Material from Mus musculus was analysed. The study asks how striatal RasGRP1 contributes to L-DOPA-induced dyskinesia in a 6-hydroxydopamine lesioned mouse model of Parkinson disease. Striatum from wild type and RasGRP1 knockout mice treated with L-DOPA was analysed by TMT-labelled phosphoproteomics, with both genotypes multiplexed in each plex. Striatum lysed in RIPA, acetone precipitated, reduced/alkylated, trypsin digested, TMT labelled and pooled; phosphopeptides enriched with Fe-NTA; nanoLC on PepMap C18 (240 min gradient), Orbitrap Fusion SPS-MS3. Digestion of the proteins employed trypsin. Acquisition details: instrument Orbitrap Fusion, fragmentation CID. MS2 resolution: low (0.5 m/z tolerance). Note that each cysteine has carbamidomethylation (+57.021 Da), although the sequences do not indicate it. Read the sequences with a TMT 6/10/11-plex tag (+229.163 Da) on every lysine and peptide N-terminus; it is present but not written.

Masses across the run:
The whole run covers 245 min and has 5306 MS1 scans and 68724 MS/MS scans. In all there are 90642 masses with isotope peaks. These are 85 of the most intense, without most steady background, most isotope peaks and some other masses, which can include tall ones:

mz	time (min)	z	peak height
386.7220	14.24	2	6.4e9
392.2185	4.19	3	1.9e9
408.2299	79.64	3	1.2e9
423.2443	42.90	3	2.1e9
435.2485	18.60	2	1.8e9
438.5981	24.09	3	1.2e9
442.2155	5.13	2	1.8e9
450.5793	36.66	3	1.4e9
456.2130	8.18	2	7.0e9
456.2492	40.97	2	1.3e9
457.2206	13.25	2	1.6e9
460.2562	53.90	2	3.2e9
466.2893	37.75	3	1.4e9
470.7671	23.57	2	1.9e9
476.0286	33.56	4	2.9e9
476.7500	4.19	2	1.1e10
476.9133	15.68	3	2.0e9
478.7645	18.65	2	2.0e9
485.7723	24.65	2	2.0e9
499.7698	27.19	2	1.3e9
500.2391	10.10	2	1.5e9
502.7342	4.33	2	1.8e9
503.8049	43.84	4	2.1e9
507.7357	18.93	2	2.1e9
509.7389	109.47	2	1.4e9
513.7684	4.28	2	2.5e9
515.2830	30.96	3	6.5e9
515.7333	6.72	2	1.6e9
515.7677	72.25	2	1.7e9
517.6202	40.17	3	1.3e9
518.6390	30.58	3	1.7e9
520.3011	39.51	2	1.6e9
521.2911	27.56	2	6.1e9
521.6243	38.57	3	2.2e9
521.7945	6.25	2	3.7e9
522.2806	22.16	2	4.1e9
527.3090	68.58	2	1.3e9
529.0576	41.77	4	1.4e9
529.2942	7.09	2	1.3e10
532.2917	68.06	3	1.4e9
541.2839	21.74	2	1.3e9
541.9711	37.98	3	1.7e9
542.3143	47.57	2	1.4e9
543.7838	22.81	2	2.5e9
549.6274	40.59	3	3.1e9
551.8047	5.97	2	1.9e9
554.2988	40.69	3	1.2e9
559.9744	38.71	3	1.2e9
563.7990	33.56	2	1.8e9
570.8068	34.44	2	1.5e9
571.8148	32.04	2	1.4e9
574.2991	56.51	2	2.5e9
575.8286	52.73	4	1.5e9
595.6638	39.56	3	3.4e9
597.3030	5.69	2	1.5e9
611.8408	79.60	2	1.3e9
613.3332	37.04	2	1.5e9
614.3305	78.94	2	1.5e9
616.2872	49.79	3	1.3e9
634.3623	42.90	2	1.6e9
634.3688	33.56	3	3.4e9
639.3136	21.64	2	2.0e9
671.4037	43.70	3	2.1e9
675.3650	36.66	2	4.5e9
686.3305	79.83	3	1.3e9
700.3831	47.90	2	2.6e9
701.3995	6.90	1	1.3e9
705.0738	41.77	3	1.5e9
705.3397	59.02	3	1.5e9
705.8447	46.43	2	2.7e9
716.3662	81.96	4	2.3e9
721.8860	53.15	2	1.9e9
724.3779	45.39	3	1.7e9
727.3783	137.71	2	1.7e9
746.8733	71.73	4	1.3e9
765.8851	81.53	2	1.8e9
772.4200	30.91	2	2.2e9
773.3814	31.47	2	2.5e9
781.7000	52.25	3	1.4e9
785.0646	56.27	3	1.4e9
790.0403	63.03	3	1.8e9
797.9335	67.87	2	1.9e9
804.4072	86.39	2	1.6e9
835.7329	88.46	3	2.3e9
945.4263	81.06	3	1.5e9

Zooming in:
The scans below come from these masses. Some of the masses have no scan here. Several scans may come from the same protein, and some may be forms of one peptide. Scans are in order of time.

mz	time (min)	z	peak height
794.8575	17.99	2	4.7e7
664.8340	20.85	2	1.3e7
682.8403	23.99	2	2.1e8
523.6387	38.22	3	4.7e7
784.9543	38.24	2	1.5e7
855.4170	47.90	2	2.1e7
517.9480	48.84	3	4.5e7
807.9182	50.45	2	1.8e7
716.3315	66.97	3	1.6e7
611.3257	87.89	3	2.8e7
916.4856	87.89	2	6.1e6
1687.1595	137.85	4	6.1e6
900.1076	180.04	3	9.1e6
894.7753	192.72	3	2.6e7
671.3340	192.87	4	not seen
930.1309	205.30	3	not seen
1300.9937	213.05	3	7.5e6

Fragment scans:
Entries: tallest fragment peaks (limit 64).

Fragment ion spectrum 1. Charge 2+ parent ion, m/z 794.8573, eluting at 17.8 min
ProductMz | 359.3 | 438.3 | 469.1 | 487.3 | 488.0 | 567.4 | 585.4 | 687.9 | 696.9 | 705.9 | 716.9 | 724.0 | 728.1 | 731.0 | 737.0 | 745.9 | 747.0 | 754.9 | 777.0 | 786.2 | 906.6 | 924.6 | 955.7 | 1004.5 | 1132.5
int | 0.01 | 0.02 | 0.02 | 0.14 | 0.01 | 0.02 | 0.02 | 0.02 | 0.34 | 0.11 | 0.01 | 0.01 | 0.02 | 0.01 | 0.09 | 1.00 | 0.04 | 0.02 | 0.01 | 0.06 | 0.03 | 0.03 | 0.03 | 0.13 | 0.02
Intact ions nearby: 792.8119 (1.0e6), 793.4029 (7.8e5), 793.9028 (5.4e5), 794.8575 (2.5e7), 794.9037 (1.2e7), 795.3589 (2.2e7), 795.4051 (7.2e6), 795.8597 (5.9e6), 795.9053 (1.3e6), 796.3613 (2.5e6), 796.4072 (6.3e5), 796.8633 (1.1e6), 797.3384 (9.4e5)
Peak labels: 745.9 is p-H3PO4++, 487.3 is b3-H3PO4, 1004.5 is y8, 786.2 is p-H2O++, 906.6 is y8-H3PO4, 567.4 is b3-H2O, 1132.5 is b8-H3PO4, 359.3 is y3
Candidate: SST(ph)PPRQS(ph)PSR, 0.30 / S(ph)STPPRQS(ph)PSR, 0.15 / SS(ph)TPPRQS(ph)PSR, 0.10

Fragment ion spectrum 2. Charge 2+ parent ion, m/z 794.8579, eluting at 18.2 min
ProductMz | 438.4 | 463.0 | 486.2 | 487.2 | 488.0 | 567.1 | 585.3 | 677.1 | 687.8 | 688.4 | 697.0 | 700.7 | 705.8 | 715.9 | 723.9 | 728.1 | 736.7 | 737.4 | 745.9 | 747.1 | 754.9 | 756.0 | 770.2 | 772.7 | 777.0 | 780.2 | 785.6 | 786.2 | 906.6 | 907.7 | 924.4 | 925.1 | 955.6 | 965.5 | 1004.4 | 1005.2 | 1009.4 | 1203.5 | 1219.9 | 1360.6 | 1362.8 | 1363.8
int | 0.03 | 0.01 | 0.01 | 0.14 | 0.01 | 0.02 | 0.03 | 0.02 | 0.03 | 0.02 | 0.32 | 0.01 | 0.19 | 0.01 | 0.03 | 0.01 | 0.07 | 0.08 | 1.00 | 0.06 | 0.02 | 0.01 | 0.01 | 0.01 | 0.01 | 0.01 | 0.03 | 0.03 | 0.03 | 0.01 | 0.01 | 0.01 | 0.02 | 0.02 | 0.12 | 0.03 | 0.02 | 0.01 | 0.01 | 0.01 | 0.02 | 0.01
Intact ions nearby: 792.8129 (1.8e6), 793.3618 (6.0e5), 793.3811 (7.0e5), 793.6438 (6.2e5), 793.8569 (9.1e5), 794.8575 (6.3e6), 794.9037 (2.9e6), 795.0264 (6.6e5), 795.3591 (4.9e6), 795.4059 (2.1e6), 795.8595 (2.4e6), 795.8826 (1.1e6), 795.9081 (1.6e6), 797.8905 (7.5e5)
Peak labels: 745.9 is p-H3PO4++, 487.2 is b3-H3PO4, 1004.4 is y8, 906.6 is y8-H3PO4, 585.3 is b3, 965.5 is b7-H3PO4, 907.7 is y8-H3PO4 13C
Candidate: SST(ph)PPRQS(ph)PSR, 0.40 / S(ph)STPPRQS(ph)PSR, 0.20 / SS(ph)TPPRQS(ph)PSR, 0.10 / SST(ph)PPRQSPS(ph)R, 0.05

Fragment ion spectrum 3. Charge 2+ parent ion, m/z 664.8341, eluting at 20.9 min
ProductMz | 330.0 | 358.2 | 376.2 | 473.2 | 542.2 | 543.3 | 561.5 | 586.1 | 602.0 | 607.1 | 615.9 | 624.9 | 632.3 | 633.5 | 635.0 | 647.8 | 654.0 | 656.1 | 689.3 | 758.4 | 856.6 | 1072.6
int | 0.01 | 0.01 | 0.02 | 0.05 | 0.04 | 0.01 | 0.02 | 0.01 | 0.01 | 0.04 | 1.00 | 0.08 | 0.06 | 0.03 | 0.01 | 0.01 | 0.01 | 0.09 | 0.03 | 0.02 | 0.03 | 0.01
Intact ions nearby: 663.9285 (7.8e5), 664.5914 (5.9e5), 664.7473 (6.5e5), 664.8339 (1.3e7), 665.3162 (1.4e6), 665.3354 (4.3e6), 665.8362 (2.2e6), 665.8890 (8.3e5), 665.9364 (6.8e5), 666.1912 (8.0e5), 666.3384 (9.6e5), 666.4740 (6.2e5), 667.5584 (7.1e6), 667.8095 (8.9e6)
Peak labels: 615.9 is p-H3PO4++, 656.1 is p-H2O++, 473.2 is b2, 542.2 is b3-H3PO4, 689.3 is y4, 856.6 is y5, 561.5 is y3, 758.4 is y5-H3PO4, 376.2 is y1
Candidate: QDS(ph)QGQK, 0.99

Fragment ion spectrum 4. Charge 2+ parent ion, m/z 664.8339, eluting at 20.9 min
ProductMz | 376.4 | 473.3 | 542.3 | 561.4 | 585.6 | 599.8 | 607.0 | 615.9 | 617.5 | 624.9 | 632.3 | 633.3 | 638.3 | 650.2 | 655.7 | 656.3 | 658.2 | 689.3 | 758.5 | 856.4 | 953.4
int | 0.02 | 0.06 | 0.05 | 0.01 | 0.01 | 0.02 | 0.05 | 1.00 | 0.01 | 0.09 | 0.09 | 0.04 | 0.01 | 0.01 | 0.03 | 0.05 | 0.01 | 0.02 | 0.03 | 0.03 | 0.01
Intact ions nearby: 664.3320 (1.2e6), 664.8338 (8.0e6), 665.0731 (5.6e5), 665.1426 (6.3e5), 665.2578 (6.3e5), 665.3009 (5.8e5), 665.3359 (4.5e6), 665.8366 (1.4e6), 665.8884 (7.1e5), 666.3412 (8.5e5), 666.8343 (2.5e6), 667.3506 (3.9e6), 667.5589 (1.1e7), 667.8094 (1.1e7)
The same precursor as scan 3 and at about the same time. Shared peaks include scan 3's b2, y3 and y5.
Peak labels: 615.9 is p-H3PO4++, 473.3 is b2, 542.3 is b3-H3PO4, 856.4 is y5, 758.5 is y5-H3PO4, 561.4 is y3
Candidate: QDS(ph)QGQK, 0.98

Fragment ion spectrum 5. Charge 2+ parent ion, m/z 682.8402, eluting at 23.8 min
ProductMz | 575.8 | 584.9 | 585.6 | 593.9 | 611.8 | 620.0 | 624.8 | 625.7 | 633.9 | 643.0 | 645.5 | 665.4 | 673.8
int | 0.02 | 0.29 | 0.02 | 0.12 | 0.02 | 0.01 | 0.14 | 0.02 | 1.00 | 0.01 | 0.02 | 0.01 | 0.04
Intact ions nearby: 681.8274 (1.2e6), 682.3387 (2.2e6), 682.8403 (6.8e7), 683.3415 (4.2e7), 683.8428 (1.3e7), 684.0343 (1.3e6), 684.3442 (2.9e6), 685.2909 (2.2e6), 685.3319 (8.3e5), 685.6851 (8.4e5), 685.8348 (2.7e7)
Peak labels: 633.9 is p-H3PO4++, 673.8 is p-H2O++
Candidate: S(ph)RS(ph)PATK, 0.55

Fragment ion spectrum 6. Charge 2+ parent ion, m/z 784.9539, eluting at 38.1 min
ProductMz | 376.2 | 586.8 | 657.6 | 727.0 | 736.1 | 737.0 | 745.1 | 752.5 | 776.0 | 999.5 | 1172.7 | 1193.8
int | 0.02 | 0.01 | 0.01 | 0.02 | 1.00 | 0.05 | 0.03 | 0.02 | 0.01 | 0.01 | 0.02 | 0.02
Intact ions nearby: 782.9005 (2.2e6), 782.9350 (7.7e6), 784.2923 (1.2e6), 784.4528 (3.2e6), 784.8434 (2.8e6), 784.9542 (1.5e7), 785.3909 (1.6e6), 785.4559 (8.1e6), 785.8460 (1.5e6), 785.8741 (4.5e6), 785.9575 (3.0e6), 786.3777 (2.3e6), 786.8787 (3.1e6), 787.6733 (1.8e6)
Peak labels: 736.1 is p-H3PO4++, 376.2 is y1, 1193.8 is b6
Candidate: S(ph)PVKQDK, 0.90

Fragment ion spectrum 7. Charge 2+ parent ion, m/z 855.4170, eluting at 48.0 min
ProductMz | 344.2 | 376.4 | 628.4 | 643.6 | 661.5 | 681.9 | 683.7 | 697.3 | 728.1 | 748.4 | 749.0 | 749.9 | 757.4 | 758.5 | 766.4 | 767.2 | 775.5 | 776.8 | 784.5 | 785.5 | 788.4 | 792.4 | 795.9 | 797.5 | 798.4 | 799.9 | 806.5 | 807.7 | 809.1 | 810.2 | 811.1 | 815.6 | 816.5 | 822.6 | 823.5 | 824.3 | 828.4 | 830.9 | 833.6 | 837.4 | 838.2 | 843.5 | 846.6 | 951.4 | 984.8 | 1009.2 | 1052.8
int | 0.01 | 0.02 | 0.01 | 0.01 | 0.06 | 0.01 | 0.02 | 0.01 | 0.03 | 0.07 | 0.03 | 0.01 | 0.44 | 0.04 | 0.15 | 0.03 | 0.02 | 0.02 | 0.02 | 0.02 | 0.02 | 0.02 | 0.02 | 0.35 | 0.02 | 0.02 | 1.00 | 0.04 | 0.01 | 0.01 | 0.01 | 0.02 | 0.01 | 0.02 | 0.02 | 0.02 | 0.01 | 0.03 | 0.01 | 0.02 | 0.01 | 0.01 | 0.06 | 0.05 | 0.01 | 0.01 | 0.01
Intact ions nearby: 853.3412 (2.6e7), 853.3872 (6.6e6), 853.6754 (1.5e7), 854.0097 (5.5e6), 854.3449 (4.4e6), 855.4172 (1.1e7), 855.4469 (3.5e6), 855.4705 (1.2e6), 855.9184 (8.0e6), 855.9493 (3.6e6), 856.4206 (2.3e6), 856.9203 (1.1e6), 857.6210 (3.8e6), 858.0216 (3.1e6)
Peak labels: 806.5 is p-H3PO4++, 661.5 is y4, 846.6 is p-H2O++, 951.4 is b6-H3PO4, 784.5 is b5-H3PO4
Candidate: REIS(ph)SS(ph)PTSK, 0.45 / REISS(ph)S(ph)PTSK, 0.45

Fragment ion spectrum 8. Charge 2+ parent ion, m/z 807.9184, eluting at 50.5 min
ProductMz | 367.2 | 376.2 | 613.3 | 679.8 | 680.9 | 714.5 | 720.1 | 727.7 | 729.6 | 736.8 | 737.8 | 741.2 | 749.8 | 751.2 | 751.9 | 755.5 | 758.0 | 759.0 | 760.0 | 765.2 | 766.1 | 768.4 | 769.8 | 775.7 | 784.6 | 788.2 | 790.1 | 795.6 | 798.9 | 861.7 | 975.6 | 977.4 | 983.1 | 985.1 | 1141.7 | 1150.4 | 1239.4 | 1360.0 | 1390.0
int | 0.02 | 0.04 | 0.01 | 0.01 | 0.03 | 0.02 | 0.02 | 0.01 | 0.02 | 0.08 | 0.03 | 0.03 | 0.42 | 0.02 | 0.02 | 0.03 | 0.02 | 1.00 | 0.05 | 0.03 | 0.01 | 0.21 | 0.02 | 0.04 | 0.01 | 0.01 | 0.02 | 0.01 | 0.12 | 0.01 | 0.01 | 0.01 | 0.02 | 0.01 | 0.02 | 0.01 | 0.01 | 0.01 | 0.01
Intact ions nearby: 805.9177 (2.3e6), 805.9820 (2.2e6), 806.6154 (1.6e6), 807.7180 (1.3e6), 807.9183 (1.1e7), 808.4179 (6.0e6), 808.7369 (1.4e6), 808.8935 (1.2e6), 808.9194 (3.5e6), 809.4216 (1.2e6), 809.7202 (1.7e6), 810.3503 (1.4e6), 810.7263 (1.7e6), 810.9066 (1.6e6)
Peak labels: 759.0 is p-H3PO4++, 749.8 is y4, 768.4 is b6-H3PO4, 798.9 is p-H2O++, 376.2 is y1, 1141.7 is b9-H3PO4
Candidate: HSGSTS(ph)PYLK, 0.70 / HS(ph)GSTSPYLK, 0.10 / HSGS(ph)TSPYLK, 0.05

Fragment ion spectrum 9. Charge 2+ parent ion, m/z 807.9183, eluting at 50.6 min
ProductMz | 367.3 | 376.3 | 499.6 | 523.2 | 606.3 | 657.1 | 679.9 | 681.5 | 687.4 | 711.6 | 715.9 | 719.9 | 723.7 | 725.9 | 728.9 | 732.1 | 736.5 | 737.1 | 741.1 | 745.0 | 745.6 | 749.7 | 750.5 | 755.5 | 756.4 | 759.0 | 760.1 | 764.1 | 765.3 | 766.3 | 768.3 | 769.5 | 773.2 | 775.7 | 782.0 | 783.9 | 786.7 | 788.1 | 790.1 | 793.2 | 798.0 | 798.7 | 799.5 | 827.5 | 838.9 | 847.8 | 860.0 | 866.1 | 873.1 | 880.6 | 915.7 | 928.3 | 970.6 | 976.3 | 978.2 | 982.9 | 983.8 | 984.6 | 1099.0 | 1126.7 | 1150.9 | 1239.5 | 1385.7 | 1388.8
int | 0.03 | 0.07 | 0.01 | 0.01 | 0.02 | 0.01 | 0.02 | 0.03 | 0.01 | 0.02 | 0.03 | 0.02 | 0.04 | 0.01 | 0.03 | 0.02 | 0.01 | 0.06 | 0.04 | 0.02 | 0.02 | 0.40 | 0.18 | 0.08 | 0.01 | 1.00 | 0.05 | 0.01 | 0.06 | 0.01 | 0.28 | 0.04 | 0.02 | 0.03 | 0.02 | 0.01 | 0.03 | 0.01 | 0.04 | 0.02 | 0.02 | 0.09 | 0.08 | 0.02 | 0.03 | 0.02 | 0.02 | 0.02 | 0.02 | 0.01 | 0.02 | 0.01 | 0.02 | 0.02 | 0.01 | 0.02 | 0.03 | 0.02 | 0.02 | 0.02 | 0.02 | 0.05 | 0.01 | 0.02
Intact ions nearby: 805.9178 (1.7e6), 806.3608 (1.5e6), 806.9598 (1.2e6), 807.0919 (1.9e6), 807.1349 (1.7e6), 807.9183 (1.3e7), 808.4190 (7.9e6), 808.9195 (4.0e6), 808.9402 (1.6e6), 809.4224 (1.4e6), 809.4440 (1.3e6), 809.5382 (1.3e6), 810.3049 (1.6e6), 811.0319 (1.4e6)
Peak labels: 759.0 is p-H3PO4++, 749.7 is y4, 768.3 is b6-H3PO4, 798.7 is p-H2O++, 376.3 is y1, 1239.5 is b9, 367.3 is b1, 681.5 is b5-H2O
Candidate: HSGSTS(ph)PYLK, 0.60 / HS(ph)GSTSPYLK, 0.15 / HSGS(ph)TSPYLK, 0.10

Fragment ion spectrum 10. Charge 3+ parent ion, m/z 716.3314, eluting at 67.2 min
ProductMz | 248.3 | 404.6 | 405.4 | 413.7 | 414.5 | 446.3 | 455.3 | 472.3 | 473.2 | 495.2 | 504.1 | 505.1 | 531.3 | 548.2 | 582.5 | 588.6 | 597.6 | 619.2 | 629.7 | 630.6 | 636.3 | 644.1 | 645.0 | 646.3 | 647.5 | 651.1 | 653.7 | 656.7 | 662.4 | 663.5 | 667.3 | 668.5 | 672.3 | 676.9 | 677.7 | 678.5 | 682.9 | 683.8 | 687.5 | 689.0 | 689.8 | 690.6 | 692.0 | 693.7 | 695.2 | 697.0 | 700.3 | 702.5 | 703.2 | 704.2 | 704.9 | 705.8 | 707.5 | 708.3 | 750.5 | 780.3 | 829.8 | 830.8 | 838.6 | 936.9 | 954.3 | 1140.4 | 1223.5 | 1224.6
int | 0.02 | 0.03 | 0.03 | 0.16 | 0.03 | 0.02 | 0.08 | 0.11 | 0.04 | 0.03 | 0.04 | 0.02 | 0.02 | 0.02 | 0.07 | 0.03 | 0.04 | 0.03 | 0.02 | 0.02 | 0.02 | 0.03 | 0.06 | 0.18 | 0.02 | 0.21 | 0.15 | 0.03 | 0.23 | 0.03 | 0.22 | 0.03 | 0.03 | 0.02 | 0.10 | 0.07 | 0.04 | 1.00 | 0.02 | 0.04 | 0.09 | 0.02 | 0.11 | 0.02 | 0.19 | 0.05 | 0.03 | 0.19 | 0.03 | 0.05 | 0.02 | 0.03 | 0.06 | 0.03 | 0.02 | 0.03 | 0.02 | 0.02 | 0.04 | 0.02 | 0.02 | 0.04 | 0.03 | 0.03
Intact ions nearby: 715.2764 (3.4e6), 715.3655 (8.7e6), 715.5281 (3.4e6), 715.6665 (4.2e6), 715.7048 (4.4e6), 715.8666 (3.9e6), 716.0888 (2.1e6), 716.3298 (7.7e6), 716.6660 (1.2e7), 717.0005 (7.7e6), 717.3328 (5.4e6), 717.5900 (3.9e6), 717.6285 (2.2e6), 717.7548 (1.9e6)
Peak labels: 683.8 is p-H3PO4+++, 702.5 is y12++, 646.3 is b4-H3PO4, 413.7 is y7++, 653.7 is y11++ or y12-H3PO4++, 472.3 is y4, 455.3 is y4-NH3 or y8-H3PO4++, 1140.4 is b8, 473.2 is y4 13C, 1223.5 is b9-H3PO4, 1224.6 is b9-H3PO4 13C
Candidate: EM(ox)GT(ph)PLADT(ph)PTRPVTR, 0.80 / EM(ox)GT(ph)PLADTPT(ph)RPVTR, 0.10

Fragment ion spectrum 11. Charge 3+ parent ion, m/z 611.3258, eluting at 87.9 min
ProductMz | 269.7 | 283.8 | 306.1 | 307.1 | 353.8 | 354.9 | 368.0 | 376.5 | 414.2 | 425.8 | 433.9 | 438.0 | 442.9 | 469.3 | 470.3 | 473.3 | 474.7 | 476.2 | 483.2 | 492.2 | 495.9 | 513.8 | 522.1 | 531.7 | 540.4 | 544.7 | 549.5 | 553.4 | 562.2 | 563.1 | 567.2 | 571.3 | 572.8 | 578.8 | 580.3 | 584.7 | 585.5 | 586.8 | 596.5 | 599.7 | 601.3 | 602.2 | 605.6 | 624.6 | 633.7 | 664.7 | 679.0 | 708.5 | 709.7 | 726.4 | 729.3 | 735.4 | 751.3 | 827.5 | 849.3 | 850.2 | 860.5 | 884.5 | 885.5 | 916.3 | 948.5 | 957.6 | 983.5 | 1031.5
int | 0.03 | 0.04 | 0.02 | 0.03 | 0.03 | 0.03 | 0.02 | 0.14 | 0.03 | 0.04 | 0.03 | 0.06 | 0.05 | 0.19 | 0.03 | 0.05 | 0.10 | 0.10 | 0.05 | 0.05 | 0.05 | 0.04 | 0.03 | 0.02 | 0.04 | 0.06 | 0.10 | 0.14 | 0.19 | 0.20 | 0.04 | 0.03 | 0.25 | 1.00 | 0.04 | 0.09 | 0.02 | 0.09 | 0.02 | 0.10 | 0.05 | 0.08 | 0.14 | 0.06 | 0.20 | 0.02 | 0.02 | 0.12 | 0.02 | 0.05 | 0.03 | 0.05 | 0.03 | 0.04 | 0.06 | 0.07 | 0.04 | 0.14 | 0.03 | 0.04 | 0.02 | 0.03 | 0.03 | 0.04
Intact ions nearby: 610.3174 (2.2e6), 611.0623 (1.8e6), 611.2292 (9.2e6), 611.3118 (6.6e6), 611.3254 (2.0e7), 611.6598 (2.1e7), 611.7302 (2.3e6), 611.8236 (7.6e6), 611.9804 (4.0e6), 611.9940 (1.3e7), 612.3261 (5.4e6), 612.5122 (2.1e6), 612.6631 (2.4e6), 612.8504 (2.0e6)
Peak labels: 578.8 is p-H3PO4+++, 633.7 is y12++, 469.3 is b3-H3PO4, 605.6 is p-H2O+++, 884.5 is y8, 376.5 is b6-H3PO4++, 474.7 is b7++, 549.5 is y10++, 476.2 is y4, 584.7 is y11++, 849.3 is b6, 442.9 is y8++, 735.4 is b5, 726.4 is y6, 567.2 is b3, 827.5 is y7, 470.3 is b3-H3PO4 13C, 414.2 is y7++, 729.3 is b12++, 751.3 is b6-H3PO4, 885.5 is y8 13C, 983.5 is y9, 948.5 is b7, 679.0 is b11++
Candidate: VAS(ph)PANVGTLHTLSR, 0.99

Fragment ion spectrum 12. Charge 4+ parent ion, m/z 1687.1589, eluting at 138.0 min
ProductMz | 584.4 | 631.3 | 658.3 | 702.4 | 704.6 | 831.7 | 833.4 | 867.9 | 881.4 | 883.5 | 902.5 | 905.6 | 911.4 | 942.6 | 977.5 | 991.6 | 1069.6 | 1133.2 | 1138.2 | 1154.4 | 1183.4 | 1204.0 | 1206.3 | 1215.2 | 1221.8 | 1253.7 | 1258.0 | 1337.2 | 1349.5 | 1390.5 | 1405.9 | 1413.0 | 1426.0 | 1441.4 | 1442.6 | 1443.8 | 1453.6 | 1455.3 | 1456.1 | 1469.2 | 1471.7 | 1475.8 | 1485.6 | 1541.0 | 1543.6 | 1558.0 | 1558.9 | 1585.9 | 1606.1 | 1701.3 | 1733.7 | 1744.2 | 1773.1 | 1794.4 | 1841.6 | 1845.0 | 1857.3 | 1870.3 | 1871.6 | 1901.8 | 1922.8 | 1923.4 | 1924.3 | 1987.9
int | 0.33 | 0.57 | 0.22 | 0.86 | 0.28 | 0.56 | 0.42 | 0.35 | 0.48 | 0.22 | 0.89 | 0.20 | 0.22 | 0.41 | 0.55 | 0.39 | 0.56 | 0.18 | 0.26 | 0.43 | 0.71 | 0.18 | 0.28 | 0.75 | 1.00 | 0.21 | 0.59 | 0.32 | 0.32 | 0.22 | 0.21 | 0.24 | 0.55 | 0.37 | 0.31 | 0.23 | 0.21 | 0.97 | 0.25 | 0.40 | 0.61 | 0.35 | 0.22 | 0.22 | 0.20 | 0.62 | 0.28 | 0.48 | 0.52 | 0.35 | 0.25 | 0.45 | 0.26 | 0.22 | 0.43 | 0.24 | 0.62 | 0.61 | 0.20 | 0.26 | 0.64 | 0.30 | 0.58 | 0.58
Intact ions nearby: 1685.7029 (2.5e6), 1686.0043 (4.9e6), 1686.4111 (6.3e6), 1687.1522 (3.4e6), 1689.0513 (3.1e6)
Peak labels: none
Candidate: none found

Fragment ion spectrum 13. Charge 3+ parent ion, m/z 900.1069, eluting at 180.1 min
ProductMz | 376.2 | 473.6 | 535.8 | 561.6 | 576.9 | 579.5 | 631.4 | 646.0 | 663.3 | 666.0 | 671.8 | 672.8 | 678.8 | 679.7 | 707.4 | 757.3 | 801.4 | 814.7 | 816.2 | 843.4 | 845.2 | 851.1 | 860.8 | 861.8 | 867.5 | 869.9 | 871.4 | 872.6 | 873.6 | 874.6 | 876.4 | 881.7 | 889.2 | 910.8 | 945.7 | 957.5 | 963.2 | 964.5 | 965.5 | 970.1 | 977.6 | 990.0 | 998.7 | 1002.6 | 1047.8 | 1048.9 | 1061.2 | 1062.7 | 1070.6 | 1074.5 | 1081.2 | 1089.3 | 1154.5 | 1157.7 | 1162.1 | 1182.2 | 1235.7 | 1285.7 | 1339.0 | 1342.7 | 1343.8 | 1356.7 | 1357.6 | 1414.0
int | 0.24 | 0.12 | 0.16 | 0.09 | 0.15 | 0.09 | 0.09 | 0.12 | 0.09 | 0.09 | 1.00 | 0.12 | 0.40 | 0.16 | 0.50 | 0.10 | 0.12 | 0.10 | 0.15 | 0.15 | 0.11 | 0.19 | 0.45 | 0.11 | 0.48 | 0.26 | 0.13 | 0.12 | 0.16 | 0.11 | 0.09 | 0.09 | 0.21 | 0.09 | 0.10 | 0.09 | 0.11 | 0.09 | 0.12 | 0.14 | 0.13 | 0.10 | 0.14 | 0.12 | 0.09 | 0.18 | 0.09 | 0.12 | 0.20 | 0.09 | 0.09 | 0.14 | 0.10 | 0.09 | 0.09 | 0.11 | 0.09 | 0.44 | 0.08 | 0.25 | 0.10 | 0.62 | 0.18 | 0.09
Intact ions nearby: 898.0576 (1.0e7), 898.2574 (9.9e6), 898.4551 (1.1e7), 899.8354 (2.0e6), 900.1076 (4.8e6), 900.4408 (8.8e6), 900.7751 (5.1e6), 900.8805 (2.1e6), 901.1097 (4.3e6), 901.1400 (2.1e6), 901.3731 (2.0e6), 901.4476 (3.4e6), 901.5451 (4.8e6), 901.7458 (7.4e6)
Peak labels: 671.8 is y9++, 1356.7 is b10, 707.4 is y10++, 867.5 is p-H3PO4+++, 1285.7 is b9, 678.8 is b10++, 1342.7 is y9, 376.2 is y1, 1070.6 is b7, 1357.6 is b10 13C, 871.4 is y13++, 1343.8 is y9 13C, 1157.7 is b8, 1162.1 is b18++, 957.5 is b6
Candidate: LSPWEDLSQAPTM(ox)DS(ph)PLEK, 0.90

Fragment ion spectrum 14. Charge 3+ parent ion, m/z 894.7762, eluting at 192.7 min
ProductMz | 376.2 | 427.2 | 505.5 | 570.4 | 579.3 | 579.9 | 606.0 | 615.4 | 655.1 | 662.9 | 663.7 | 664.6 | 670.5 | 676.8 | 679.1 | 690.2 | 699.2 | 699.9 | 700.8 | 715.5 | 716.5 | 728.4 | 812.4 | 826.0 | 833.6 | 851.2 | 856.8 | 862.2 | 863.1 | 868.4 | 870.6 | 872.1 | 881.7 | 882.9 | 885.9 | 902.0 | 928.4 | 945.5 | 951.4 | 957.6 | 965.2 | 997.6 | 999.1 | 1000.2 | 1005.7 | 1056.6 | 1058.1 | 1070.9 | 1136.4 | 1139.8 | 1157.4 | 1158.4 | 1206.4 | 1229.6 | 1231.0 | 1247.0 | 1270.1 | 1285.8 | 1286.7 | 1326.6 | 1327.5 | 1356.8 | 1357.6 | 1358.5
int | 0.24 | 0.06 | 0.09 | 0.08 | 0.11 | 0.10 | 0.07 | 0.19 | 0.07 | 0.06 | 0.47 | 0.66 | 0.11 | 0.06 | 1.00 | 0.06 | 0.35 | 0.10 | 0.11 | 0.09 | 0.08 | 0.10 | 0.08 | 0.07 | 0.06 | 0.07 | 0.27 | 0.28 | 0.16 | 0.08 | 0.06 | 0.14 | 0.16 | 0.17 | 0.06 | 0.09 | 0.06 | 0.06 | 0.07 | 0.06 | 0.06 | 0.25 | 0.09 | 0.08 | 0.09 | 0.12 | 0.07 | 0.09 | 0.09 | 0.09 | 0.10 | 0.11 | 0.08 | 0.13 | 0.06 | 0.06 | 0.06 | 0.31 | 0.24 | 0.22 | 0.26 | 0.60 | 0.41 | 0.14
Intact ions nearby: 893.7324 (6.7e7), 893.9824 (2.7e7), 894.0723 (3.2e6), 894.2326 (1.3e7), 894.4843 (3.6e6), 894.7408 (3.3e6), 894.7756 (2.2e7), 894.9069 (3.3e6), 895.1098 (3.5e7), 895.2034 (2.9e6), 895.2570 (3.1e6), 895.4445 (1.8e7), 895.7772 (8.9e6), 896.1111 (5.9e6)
Relative to scan 13, the neutral mass is about 15.99 Da lighter. Shared peaks include that scan's b6, b9, b10, b10++ and y1. Shifted by that mass, divided by the ion's charge: scan 13's y9 to 1326.6, y9++ to 663.7, y10++ to 699.2.
Peak labels: 679.1 is b10++, 1356.8 is b10, 663.7 is y9++, 1357.6 is b10 13C, 699.2 is y10++, 1285.8 is b9, 862.2 is p-H3PO4+++, 997.6 is y6, 376.2 is y1, 1286.7 is b9 13C, 1326.6 is y9, 872.1 is y14-H3PO4++, 1229.6 is y8, 505.5 is y2, 715.5 is y4, 655.1 is y9-H2O++, 957.6 is b6
Candidate: LSPWEDLSQAPTMDS(ph)PLEK, 0.99

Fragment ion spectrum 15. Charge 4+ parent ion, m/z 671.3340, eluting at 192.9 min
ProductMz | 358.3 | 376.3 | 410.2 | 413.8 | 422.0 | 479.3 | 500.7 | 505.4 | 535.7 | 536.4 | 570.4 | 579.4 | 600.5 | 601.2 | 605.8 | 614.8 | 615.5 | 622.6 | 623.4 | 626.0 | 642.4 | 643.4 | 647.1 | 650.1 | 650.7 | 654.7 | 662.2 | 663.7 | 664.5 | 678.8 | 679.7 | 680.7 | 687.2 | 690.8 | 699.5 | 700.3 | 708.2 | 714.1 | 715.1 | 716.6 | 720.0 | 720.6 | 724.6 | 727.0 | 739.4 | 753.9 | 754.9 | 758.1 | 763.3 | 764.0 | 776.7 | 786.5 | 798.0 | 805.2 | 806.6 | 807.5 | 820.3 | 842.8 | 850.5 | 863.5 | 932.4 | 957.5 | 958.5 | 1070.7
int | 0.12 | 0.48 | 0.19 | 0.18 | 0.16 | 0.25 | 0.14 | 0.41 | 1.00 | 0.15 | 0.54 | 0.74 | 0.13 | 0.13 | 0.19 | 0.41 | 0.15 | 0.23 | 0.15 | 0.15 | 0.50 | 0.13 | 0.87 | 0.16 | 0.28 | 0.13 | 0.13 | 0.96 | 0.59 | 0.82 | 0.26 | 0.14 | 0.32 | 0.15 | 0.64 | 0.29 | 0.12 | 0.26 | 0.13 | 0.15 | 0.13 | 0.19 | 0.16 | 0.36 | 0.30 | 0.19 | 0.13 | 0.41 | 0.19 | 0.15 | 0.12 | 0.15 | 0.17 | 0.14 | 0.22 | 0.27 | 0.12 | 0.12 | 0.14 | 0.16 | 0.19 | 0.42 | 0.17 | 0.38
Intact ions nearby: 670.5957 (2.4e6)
The same neutral mass as scan 14, in a different charge state and at about the same time. The peaks in common include scan 14's b6, b10++, y1, y2, y9++ and y10++.
Peak labels: 663.7 is y9++, 647.1 is p-H3PO4++++, 678.8 is b10++, 699.5 is y10++, 376.3 is y1, 957.5 is b6, 758.1 is y12-H3PO4++, 505.4 is y2, 1070.7 is b7, 958.5 is b6 13C, 863.5 is y13++, 600.5 is y3-H2O, 358.3 is y1-H2O or y4++
Candidate: LSPWEDLSQAPTMDS(ph)PLEK, 0.90 / LSPWEDLSQAPT(ph)MDSPLEK, 0.05

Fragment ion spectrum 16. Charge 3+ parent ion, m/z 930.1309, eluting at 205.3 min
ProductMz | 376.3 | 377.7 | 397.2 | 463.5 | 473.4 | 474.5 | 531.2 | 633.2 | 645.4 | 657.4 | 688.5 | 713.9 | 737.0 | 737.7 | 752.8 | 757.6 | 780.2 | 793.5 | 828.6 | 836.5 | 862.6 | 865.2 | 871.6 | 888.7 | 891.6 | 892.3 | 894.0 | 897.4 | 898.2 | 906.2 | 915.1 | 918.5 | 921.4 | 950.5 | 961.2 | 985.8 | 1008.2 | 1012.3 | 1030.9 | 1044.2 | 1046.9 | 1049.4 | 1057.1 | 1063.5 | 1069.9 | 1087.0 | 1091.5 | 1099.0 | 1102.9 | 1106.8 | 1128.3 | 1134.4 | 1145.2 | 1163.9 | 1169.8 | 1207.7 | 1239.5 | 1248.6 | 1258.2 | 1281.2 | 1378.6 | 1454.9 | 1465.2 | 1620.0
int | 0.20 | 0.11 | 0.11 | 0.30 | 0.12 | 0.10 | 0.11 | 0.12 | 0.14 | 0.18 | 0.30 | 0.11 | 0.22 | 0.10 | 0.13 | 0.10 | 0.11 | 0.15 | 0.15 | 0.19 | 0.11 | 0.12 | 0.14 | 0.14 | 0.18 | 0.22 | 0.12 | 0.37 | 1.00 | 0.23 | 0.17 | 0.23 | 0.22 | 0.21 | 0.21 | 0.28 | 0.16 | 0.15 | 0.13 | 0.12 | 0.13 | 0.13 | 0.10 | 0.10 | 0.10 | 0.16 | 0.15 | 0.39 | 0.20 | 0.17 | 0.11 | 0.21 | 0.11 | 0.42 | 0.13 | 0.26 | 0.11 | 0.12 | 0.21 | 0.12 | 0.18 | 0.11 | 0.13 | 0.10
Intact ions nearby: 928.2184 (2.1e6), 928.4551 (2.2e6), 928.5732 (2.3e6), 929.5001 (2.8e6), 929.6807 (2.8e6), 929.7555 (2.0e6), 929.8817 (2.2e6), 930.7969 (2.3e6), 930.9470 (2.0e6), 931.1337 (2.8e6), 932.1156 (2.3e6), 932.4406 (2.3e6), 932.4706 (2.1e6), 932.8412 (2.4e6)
Peak labels: 1163.9 is b18++, 897.4 is p-H3PO4+++, 463.5 is y2, 688.5 is y4-NH3, 737.0 is b11-H2O++, 376.3 is y1, 657.4 is y10-H3PO4++, 1169.8 is y8, 1248.6 is b9, 757.6 is b5
Candidate: GPLFLCEDSELES(ph)PLSELSK, 0.80 / GPLFLCEDSELESPLS(ph)ELSK, 0.10

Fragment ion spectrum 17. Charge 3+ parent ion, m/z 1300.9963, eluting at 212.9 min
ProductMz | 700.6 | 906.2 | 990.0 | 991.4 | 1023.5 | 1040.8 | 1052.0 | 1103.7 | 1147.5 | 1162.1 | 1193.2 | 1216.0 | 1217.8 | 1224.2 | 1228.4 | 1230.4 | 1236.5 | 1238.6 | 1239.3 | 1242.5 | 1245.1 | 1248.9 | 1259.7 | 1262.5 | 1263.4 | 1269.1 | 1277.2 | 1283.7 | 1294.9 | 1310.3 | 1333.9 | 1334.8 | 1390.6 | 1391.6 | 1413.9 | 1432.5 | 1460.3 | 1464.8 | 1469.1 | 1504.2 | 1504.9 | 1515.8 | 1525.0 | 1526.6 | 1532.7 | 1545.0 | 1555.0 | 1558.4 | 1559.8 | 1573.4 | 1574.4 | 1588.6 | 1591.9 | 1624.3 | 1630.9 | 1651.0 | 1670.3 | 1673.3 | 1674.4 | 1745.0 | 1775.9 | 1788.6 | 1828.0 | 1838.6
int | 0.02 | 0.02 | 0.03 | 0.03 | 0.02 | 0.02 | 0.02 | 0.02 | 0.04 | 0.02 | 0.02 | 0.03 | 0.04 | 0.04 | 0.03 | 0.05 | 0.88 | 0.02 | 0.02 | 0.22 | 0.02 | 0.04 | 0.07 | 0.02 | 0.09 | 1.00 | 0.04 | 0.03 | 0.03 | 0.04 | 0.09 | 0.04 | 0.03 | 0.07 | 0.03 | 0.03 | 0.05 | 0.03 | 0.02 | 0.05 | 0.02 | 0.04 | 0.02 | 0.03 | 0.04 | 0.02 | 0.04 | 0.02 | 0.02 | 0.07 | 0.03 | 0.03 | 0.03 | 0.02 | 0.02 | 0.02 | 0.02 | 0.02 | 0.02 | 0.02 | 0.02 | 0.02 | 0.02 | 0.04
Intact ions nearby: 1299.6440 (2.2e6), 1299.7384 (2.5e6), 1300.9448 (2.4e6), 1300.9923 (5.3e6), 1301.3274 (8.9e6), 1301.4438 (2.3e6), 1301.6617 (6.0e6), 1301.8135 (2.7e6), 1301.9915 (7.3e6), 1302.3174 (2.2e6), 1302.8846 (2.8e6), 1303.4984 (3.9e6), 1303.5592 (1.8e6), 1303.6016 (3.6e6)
Peak labels: none
Candidate: no peptide assigned

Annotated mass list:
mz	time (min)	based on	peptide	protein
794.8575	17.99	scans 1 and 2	SST(ph)PPRQS(ph)PSR (only a guess)	Srrm2, if the peptide is right
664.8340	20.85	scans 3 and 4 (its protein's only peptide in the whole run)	QDS(ph)QGQK	Disp2 (rests on one peptide)
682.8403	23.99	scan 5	S(ph)RS(ph)PATK (uncertain)	Srrm2, if the peptide is right
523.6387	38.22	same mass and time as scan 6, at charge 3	S(ph)PVKQDK	Srrm2
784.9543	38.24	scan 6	S(ph)PVKQDK	Srrm2
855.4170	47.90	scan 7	REIS(ph)SS(ph)PTSK (site uncertain)	Srrm2
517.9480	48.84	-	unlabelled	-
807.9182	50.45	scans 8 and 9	HSGSTS(ph)PYLK (site uncertain)	Srrm2
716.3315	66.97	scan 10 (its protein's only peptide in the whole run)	EM(ox)GT(ph)PLADT(ph)PTRPVTR (site uncertain)	Dpysl5 (rests on one peptide)
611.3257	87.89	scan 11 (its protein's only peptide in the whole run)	VAS(ph)PANVGTLHTLSR	Smcr8 (rests on one peptide)
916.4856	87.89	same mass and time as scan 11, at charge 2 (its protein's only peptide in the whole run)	VAS(ph)PANVGTLHTLSR	Smcr8 (rests on one peptide)
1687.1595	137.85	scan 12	unlabelled	-
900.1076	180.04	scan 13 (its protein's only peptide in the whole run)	LSPWEDLSQAPTM(ox)DS(ph)PLEK	Plppr2 (rests on one peptide)
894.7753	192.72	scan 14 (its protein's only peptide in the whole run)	LSPWEDLSQAPTMDS(ph)PLEK	Plppr2 (rests on one peptide)
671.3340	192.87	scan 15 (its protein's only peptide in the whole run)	LSPWEDLSQAPTMDS(ph)PLEK (site uncertain)	Plppr2 (rests on one peptide)
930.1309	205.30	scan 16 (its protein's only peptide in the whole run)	GPLFLCEDSELES(ph)PLSELSK (site uncertain)	Snx19 (rests on one peptide)
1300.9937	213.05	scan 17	unlabelled	-

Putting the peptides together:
- Scans 6, 7, 8 and 9: 3 peptides of Serine/arginine repetitive matrix protein 2 (Srrm2, Q8BTI8). These scans cover residues 449-458, 959-968 and 1077-1083 of its 2703 residues. Scans 1, 2 and 5 may belong here too.